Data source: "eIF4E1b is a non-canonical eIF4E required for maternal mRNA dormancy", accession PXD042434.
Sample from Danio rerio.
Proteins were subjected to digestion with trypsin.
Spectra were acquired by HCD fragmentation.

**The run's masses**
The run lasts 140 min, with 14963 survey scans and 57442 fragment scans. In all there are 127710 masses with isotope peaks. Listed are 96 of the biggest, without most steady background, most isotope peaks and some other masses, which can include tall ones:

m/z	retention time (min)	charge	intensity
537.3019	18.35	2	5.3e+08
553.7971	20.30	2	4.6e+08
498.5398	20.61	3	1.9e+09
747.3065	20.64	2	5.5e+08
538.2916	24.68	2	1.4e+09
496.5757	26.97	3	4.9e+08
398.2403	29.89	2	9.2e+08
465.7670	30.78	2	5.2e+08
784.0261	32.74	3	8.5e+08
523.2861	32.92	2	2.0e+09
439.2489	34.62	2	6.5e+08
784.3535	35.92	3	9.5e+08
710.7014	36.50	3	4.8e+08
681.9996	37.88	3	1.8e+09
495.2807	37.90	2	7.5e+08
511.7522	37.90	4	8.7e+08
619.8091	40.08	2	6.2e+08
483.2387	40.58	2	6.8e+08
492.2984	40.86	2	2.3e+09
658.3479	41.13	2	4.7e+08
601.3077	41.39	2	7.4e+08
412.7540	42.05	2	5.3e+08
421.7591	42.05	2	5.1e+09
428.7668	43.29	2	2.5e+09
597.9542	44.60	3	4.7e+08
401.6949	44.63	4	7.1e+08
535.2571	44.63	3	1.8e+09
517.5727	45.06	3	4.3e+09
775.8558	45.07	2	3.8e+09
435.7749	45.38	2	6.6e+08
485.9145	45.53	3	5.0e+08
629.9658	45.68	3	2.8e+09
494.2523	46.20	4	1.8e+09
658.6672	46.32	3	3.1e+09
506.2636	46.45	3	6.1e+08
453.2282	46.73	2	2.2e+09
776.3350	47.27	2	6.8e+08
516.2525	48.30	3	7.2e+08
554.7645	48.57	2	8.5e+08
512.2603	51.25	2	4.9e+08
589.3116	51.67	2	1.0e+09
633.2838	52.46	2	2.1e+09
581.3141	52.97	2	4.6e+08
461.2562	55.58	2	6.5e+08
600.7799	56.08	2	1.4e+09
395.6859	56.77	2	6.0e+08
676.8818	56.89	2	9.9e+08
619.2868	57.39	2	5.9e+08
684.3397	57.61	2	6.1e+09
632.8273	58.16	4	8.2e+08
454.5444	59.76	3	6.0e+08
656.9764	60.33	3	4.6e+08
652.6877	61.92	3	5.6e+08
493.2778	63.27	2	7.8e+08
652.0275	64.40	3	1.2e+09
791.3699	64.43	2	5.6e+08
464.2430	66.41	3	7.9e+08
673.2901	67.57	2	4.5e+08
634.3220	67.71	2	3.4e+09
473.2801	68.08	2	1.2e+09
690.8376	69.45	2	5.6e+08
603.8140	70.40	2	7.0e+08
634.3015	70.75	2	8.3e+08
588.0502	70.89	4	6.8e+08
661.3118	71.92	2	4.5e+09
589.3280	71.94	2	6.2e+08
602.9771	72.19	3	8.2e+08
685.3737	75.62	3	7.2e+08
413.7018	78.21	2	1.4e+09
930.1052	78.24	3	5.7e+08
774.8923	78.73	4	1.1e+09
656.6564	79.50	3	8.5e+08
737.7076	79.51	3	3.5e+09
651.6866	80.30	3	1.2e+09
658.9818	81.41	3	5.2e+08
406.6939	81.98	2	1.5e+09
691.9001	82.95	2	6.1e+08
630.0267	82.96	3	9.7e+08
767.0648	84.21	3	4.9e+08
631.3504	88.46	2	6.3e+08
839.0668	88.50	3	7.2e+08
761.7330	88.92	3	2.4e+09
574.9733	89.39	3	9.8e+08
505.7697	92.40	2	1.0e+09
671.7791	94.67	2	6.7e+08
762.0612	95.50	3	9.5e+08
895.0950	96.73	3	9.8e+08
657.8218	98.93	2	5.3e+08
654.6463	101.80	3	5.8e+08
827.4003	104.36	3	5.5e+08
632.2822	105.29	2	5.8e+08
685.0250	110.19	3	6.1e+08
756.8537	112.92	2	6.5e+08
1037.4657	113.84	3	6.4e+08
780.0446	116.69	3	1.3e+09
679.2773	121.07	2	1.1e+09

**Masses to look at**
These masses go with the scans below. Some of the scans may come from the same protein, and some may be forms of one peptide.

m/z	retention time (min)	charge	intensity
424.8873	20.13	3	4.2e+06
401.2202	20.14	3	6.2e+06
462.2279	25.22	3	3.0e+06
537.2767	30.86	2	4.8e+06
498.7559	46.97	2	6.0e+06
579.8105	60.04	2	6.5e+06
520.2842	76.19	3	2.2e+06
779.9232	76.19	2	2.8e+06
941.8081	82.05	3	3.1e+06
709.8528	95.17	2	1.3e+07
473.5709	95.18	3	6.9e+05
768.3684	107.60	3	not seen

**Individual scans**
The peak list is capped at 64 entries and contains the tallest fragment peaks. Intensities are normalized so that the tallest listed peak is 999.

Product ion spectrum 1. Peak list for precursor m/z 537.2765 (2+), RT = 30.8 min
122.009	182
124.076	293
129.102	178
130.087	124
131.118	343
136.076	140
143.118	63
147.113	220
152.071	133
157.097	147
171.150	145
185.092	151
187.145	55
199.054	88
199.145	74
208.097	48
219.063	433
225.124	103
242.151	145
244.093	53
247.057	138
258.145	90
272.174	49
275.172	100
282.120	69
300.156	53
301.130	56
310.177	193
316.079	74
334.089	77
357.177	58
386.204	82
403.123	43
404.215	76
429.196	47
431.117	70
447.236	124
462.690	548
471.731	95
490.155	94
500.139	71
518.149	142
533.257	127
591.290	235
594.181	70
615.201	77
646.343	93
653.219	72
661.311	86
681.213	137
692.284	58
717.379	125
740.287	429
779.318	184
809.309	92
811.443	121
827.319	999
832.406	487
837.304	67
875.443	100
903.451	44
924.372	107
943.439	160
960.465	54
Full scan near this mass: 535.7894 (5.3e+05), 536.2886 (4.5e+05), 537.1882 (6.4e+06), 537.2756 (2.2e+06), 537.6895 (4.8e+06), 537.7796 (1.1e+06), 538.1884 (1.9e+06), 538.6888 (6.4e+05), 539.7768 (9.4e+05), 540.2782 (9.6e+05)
Rank 1: LQDALEEQK, probability 0.99
Protein: Keratin, type I cytoskeletal 18 (krt18, Q7ZTS4) (or a close relative)
What each peak is:
129.102  y1-H2O
130.087  y1-NH3
147.113  y1
225.124  b2-NH3
242.151  b2
258.145  y2-NH3
275.172  y2
300.156  int DAL
357.177  b3
386.204  y3-H2O
404.215  y3
429.196  int DALE
471.731  y8-H2O++
533.257  y4
646.343  y5
717.379  y6
832.406  y7
943.439  y8-NH3
960.465  y8

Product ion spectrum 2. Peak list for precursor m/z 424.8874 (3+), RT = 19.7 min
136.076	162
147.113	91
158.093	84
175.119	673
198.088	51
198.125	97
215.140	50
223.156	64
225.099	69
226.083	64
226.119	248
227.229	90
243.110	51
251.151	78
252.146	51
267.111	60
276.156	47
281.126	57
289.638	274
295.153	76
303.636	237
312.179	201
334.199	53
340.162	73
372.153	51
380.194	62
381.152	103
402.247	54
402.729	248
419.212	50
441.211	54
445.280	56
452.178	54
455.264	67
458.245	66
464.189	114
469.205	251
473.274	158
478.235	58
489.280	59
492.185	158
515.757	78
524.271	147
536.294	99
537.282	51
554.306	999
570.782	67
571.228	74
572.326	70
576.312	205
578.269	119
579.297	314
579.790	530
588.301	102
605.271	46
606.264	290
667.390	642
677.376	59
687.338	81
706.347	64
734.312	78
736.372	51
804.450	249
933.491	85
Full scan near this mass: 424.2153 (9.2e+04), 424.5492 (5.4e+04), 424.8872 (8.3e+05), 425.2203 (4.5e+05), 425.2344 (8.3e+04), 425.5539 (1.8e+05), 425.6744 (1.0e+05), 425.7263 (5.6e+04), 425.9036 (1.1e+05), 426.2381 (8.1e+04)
Rank 1: PQNEHIELHR, probability 0.99
Protein: Ribosome biogenesis protein NSA2 homolog (nsa2, F1QDL2)
What each peak is:
158.093  y1-NH3
175.119  y1
198.125  a2
223.156  int HI-CO
226.119  b2
243.110  int QN
251.151  int HI
267.111  int EH
295.153  y2-NH3
303.636  b5++
312.179  y2
334.199  y5++
340.162  b3
372.153  int QNE
380.194  int EHI
381.152  int NEH
402.729  y6++
419.212  precursor-NH3+++
441.211  a4
452.178  b4-NH3
458.245  y7-H2O++
469.205  b4
515.757  y8-NH3++
524.271  y8++
536.294  y4-H2O
537.282  y4-NH3
554.306  y4
578.269  a5
579.297  y9-H2O++
579.790  y9-NH3++
588.301  y9++
606.264  b5
667.390  y5
804.450  y6
933.491  y7

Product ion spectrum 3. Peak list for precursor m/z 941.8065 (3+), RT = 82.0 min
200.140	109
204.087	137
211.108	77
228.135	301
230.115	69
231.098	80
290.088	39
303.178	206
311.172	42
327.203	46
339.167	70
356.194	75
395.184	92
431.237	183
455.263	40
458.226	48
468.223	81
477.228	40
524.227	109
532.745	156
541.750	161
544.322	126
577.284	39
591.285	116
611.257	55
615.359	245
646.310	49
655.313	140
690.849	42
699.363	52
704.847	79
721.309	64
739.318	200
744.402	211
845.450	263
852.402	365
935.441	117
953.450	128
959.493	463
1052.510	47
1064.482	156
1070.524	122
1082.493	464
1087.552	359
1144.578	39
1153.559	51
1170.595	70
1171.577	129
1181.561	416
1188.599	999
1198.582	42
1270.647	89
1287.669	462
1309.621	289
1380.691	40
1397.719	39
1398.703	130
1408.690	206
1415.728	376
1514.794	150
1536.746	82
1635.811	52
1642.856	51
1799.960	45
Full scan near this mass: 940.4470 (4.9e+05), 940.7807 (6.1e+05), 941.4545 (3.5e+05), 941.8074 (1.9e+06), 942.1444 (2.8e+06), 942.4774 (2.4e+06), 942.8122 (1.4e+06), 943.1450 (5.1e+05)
Rank 1: AWHESQITEVQVQVTQNTEALQGAR, probability 0.99
Protein: Keratin, type I cytoskeletal 18 (krt18, Q7ZTS4) (or a close relative)
What each peak is:
200.140  int VQ-CO
228.135  int VQ
230.115  int TQ
231.098  int TE
303.178  y3
327.203  int VQV
356.194  int QVQ
395.184  b3
431.237  y4
455.263  int VQVQ
458.226  int ESQI
468.223  b8-H2O++
477.228  b8++
524.227  b4
532.745  b9-H2O++
541.750  b9++
544.322  y5
591.285  b10++
611.257  b5
615.359  y6
646.310  b11-H2O++
655.313  b11++
699.363  y13-H2O++
704.847  b12++
721.309  b6-H2O
739.318  b6
744.402  y7
845.450  y8
852.402  b7
935.441  b8-H2O
953.450  b8
959.493  y9
1064.482  b9-H2O
1070.524  y10-NH3
1082.493  b9
1087.552  y10
1153.559  a10
1170.595  y11-H2O
1171.577  y11-NH3
1181.561  b10
1188.599  y11
1270.647  y12-NH3
1287.669  y12
1309.621  b11
1380.691  a12
1397.719  y13-H2O
1398.703  y13-NH3
1408.690  b12
1415.728  y13
1514.794  y14
1536.746  b13
1635.811  b14
1642.856  y15

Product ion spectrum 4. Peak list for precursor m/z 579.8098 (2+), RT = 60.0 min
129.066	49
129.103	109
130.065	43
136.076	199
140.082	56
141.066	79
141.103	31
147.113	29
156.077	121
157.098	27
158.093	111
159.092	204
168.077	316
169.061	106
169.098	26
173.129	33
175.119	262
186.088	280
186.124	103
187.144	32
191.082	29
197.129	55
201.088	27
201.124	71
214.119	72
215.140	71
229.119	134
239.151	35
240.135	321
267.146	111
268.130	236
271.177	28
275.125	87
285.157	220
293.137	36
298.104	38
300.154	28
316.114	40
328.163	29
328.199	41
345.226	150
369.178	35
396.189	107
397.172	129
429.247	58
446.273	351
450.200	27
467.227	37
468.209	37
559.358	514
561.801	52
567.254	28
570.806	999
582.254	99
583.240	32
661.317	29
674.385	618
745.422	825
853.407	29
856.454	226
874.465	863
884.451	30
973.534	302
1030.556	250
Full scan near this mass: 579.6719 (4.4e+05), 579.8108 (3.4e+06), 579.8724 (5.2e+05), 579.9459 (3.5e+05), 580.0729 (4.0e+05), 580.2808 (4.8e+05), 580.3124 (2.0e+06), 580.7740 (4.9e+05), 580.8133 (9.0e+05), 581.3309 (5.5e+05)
Rank 1: QGVEADITGLR, probability 0.99
Protein: Keratin, type I cytoskeletal 18 (krt18, Q7ZTS4) (or a close relative)
What each peak is:
129.103  int GV-CO
157.098  int GV
158.093  a2
168.077  b2-H2O
169.061  b2-NH3
175.119  y1
186.088  b2
187.144  int IT-CO
197.129  int IT-H2O
201.088  int EA
201.124  int VE-CO
215.140  int IT
229.119  int VE
267.146  b3-H2O
268.130  b3-NH3
271.177  y2-NH3
285.157  b3
298.104  int EAD-H2O
300.154  int VEA
316.114  int EAD
328.199  y3-NH3
345.226  y3
396.189  b4-H2O
397.172  b4-NH3
429.247  y4-NH3
446.273  y4
467.227  b5-H2O
468.209  b5-NH3
559.358  y5
570.806  precursor-H2O++
582.254  b6-H2O
583.240  b6-NH3
674.385  y6
745.422  y7
853.407  b9-H2O
856.454  y8-H2O
874.465  y8
973.534  y9
1030.556  y10

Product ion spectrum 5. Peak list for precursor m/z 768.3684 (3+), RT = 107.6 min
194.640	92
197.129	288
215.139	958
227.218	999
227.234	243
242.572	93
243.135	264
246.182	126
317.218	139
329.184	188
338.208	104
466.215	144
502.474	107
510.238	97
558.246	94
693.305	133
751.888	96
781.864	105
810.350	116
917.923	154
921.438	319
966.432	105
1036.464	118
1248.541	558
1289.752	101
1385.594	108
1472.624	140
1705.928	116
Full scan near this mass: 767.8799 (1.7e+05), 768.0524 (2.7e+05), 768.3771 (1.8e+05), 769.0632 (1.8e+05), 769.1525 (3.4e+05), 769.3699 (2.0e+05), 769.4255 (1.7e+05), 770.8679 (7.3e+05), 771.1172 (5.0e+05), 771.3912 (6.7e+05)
Rank 1: ELLNTLFSHPDDPNLMC[+45.9877]AVK, probability 0.90
Protein: Polyadenylate-binding protein-interacting protein 1 (paip1, Q6DBW2)
What each peak is:
215.139  a2
243.135  b2
246.182  y2
317.218  y3
329.184  int LNT
338.208  b3-H2O
466.215  y4
693.305  y12++
810.350  y14++
921.438  y8
1036.464  y9
1248.541  y11
1385.594  y12
1472.624  y13

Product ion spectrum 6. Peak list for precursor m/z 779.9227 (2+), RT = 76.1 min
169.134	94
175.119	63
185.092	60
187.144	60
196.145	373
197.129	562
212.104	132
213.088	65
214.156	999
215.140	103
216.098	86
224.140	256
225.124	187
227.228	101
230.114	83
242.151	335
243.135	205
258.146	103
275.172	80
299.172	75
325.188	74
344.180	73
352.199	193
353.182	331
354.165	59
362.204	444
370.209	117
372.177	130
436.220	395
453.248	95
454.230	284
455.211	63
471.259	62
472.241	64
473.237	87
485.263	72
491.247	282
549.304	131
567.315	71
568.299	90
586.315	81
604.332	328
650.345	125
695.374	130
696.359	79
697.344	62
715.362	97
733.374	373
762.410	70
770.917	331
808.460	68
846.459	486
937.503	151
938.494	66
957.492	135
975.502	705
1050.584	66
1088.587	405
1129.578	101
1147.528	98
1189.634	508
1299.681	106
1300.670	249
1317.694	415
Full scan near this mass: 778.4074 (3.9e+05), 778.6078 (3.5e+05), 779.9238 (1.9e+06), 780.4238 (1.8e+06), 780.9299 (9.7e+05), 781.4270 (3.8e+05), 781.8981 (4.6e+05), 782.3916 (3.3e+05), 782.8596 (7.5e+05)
Rank 1: QIQTLEIELESQK, probability 0.99
Protein: Keratin, type I cytoskeletal 18 (krt18, Q7ZTS4) (or a close relative)
What each peak is:
187.144  int TL-CO
197.129  int TL-H2O
212.104  int QT-H2O
214.156  a2
215.140  int TL
216.098  int SQ
224.140  b2-H2O
225.124  b2-NH3
230.114  int QT
242.151  b2
243.135  int LE
258.146  y2-NH3
275.172  y2
344.180  int TLE
352.199  b3-H2O
353.182  b3-NH3
354.165  int EIE-H2O
362.204  y3
370.209  b3
372.177  int EIE
453.248  b4-H2O
454.230  b4-NH3
471.259  b4
472.241  int QTLE
473.237  y4-H2O
485.263  int LEIE
491.247  y4
567.315  b5-NH3
604.332  y5
650.345  y11-H2O++
695.374  b6-H2O
696.359  b6-NH3
715.362  y6-H2O
733.374  y6
770.917  precursor-H2O++
808.460  b7-H2O
846.459  y7
937.503  b8-H2O
938.494  b8-NH3
957.492  y8-H2O
975.502  y8
1050.584  b9-H2O
1088.587  y9
1189.634  y10
1299.681  y11-H2O
1300.670  y11-NH3
1317.694  y11

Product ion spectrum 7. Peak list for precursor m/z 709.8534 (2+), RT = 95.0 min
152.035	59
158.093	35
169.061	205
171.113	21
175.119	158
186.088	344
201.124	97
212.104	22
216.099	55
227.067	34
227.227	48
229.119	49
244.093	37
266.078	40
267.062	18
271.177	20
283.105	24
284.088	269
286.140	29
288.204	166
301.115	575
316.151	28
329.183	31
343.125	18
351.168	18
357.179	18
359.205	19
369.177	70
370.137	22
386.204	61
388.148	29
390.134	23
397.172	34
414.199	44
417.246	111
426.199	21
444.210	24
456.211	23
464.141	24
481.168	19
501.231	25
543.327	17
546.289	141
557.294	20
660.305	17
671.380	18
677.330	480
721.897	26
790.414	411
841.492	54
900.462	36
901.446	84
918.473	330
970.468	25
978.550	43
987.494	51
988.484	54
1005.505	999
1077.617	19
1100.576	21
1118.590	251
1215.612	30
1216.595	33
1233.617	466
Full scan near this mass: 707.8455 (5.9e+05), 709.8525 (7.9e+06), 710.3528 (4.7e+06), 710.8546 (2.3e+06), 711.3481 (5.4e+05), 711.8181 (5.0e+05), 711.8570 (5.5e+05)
Rank 1: GQDLSQIMEEIR, probability 0.99
Protein: Keratin, type I cytoskeletal 18 (krt18, Q7ZTS4) (or a close relative)
What each peak is:
158.093  a2
169.061  b2-NH3
175.119  y1
186.088  b2
201.124  int LS
216.099  int SQ
229.119  int DL
244.093  int QD
271.177  y2-NH3
283.105  b3-H2O
284.088  b3-NH3
288.204  y2
301.115  b3
316.151  int DLS
329.183  int LSQ
357.179  int QDL
386.204  a4
390.134  int MEE
397.172  b4-NH3
414.199  b4
417.246  y3
444.210  int QDLS
501.231  b5
546.289  y4
660.305  y5-NH3
677.330  y5
790.414  y6
900.462  y7-H2O
901.446  y7-NH3
918.473  y7
987.494  y8-H2O
988.484  y8-NH3
1005.505  y8
1100.576  y9-H2O
1118.590  y9
1215.612  y10-H2O
1216.595  y10-NH3
1233.617  y10

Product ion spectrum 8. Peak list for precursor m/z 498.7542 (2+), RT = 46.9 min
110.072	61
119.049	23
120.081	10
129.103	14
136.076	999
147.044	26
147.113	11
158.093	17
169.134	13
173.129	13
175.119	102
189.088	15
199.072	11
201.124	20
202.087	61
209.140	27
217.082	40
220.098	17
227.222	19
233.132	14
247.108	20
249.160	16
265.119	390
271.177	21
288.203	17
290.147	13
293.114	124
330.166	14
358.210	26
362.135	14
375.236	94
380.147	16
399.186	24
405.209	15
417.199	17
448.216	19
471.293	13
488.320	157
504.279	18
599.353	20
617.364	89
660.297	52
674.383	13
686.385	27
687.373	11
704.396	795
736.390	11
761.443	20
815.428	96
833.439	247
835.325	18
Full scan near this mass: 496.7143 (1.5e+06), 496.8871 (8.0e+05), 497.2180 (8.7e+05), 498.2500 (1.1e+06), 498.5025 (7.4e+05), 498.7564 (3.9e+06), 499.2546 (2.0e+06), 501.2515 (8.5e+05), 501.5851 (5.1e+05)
Rank 1: YESELSIR, probability 0.95; YESELSLR, probability 0.05
The sequence fits with Ile and with Leu.
Protein: Keratin, type I cytoskeletal 18 (krt18, Q7ZTS4) (or a close relative)
What each peak is (best match):
136.076  imm Y
158.093  y1-NH3
173.129  int LS-CO
175.119  y1
189.088  int ES-CO
199.072  int ES-H2O
201.124  int LS
217.082  int ES
265.119  a2
271.177  y2-NH3
288.203  y2
293.114  b2
330.166  int SEL
358.210  y3-NH3
362.135  b3-H2O
375.236  y3
380.147  b3
417.199  int SELS
471.293  y4-NH3
488.320  y4
599.353  y5-H2O
617.364  y5
686.385  y6-H2O
687.373  y6-NH3
704.396  y6
815.428  y7-H2O
833.439  y7

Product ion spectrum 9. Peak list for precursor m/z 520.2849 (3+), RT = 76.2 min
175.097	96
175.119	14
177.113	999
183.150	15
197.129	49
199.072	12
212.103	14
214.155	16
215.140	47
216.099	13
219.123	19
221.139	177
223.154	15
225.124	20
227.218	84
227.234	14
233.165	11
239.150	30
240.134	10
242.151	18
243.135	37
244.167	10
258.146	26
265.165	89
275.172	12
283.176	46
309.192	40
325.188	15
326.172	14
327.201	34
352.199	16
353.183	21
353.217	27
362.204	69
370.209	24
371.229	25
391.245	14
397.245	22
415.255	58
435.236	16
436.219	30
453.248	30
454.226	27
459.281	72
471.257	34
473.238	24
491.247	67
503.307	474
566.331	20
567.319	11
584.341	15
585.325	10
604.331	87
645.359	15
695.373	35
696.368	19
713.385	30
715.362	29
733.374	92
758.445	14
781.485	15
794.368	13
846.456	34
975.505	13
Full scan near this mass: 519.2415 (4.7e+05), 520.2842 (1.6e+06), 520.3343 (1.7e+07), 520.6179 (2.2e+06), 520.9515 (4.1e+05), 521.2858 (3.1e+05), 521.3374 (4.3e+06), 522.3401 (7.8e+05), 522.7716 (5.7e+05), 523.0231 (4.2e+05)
Same neutral mass as scan 6, in a different charge state and at about the same time. Recurring here: that scan's b4, y2, y3, y4, y5, y6, y7 and y8.
Rank 1: QIQTLEIELESQK, probability 0.99
Protein: Keratin, type I cytoskeletal 18 (krt18, Q7ZTS4) (or a close relative)
What each peak is:
214.155  a2
225.124  b2-NH3
242.151  b2
258.146  y2-NH3
275.172  y2
352.199  b3-H2O
353.183  b3-NH3
362.204  y3
370.209  b3
453.248  b4-H2O
454.226  b4-NH3
471.257  b4
473.238  y4-H2O
491.247  y4
566.331  b5-H2O
567.319  b5-NH3
584.341  b5
604.331  y5
695.373  b6-H2O
713.385  b6
715.362  y6-H2O
733.374  y6
846.456  y7
975.505  y8

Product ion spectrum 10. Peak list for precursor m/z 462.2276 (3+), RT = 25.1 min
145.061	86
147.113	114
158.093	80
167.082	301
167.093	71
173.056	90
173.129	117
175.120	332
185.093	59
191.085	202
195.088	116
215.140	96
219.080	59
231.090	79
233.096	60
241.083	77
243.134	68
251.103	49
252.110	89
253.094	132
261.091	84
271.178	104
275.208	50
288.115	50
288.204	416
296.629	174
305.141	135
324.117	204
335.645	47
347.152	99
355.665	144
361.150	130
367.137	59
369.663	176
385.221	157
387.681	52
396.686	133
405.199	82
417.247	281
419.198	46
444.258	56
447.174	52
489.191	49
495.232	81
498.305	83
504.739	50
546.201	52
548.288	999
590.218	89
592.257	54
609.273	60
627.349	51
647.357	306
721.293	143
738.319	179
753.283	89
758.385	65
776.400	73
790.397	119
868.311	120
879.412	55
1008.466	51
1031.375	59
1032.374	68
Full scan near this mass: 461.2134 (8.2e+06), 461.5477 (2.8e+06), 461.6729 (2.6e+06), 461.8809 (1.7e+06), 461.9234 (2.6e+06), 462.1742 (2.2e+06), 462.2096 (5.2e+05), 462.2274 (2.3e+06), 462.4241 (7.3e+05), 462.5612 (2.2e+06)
Rank 1: KNHDNEVMELR, probability 0.99
Protein: Keratin, type I cytoskeletal 18 (krt18, Q7ZTS4) (or a close relative)
What each peak is:
158.093  y1-NH3
175.120  y1
215.140  int EL-CO
233.096  int ME-CO
243.134  int EL
252.110  int NH
253.094  int HD
261.091  int ME
271.178  y2-NH3
288.204  y2
296.629  b5-NH3++
305.141  b5++
361.150  b6-NH3++
367.137  int NHD
369.663  b6++
417.247  y3
419.198  b7++
495.232  b4
548.288  y4
609.273  b5
647.357  y5
721.293  b6-NH3
738.319  b6
758.385  y6-H2O
776.400  y6

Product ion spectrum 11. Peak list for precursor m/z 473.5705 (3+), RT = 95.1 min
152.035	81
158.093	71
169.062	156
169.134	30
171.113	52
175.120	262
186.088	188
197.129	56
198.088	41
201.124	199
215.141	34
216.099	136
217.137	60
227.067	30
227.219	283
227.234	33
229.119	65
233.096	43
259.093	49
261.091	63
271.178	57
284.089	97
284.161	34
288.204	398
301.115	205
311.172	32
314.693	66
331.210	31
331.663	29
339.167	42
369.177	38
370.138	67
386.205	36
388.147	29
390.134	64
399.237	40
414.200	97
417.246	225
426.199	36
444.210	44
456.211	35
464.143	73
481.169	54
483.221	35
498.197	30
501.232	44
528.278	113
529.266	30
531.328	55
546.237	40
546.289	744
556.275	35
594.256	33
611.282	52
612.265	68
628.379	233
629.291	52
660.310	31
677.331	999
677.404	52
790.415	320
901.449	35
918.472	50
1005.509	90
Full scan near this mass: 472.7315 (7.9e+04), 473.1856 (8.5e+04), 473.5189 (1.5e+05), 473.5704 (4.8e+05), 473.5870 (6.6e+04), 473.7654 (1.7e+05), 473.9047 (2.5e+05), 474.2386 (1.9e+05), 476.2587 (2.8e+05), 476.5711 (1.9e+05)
The same neutral mass as scan 7, in a different charge state and at about the same time. Shared peaks include scan 7's y1, y2, y3, y4, y5, y6, y7 and y8.
Rank 1: GQDLSQIMEEIR, probability 0.99
Protein: Keratin, type I cytoskeletal 18 (krt18, Q7ZTS4) (or a close relative)
What each peak is:
158.093  a2
169.062  b2-NH3
175.120  y1
186.088  b2
198.088  int SQ-H2O
201.124  int LS
216.099  int SQ
229.119  int DL
233.096  int ME-CO
259.093  int EE
261.091  int ME
271.178  y2-NH3
284.089  b3-NH3
288.204  y2
301.115  b3
339.167  y5++
386.205  a4
390.134  int MEE
399.237  y3-H2O
414.200  b4
417.246  y3
444.210  int QDLS
483.221  b5-H2O
501.232  b5
528.278  y4-H2O
529.266  y4-NH3
546.289  y4
611.282  b6-H2O
612.265  b6-NH3
629.291  b6
660.310  y5-NH3
677.331  y5
790.415  y6
901.449  y7-NH3
918.472  y7
1005.509  y8

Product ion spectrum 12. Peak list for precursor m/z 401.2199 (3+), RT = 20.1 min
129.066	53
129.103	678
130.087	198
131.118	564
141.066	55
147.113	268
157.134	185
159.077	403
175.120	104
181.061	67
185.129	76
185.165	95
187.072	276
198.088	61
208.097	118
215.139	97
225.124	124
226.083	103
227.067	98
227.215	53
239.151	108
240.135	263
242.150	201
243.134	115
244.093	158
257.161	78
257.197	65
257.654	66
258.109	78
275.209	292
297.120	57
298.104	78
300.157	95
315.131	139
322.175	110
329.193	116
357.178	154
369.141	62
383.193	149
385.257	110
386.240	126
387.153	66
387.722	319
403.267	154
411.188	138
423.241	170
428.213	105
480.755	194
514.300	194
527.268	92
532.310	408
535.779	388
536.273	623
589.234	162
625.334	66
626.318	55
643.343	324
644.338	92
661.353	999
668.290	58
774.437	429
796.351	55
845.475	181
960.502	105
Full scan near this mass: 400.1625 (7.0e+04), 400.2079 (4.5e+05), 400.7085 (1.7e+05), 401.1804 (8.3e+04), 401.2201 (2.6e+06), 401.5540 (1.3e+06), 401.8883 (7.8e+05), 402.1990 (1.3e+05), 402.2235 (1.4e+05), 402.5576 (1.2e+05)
Relative to scan 1, this peptide measures about 128.10 Da heavier. The peaks in common include that scan's b2, b3 and y1. Shifted by that mass: that scan's y2 to 403.267 (y3 here), y3 to 532.310 (y4 here), y4 to 661.353 (y5 here), y5 to 774.437 (y6 here), y6 to 845.475 (y7 here).
Rank 1: LQDALEEQKK, probability 0.99
Protein: Keratin, type I cytoskeletal 18 (krt18, Q7ZTS4) (or a close relative)
What each peak is:
129.103  y1-H2O
130.087  y1-NH3
147.113  y1
157.134  int AL-CO
159.077  int DA-CO
185.129  int AL
187.072  int DA
215.139  int LE-CO
225.124  b2-NH3
242.150  b2
243.134  int LE
244.093  int QD
257.161  int QK
257.197  y2-H2O
257.654  y4-H2O++
258.109  int EQ
275.209  y2
300.157  int DAL
315.131  int QDA
322.175  y5-H2O++
357.178  b3
369.141  int EEQ-H2O
385.257  y3-H2O
386.240  y3-NH3
387.153  int EEQ
387.722  y6++
403.267  y3
411.188  b4-NH3
423.241  y7++
428.213  b4
480.755  y8++
514.300  y4-H2O
532.310  y4
535.779  y9-H2O++
536.273  y9-NH3++
643.343  y5-H2O
661.353  y5
774.437  y6
845.475  y7
960.502  y8

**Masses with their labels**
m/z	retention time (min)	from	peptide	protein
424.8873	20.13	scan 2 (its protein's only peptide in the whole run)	PQNEHIELHR	nsa2 (rests on one peptide)
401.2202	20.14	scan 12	LQDALEEQKK	krt18 (or a close relative)
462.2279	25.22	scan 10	KNHDNEVMELR	krt18 (or a close relative)
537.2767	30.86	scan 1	LQDALEEQK	krt18 (or a close relative)
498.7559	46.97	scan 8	YESELSIR	krt18 (or a close relative)
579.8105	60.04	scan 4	QGVEADITGLR	krt18 (or a close relative)
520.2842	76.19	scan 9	QIQTLEIELESQK	krt18 (or a close relative)
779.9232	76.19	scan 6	QIQTLEIELESQK	krt18 (or a close relative)
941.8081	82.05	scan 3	AWHESQITEVQVQVTQNTEALQGAR	krt18 (or a close relative)
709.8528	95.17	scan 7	GQDLSQIMEEIR	krt18 (or a close relative)
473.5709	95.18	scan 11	GQDLSQIMEEIR	krt18 (or a close relative)
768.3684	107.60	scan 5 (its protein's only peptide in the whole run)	ELLNTLFSHPDDPNLMC[+45.9877]AVK	paip1 (rests on one peptide)

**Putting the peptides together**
- Scans 1, 3, 4, 6, 7, 8, 9, 10, 11 and 12: 8 peptides of Keratin, type I cytoskeletal 18 (krt18, Q7ZTS4). These scans cover residues 172-190, 219-229, 246-257, 273-297, 306-318 and 395-404 of its 431 residues.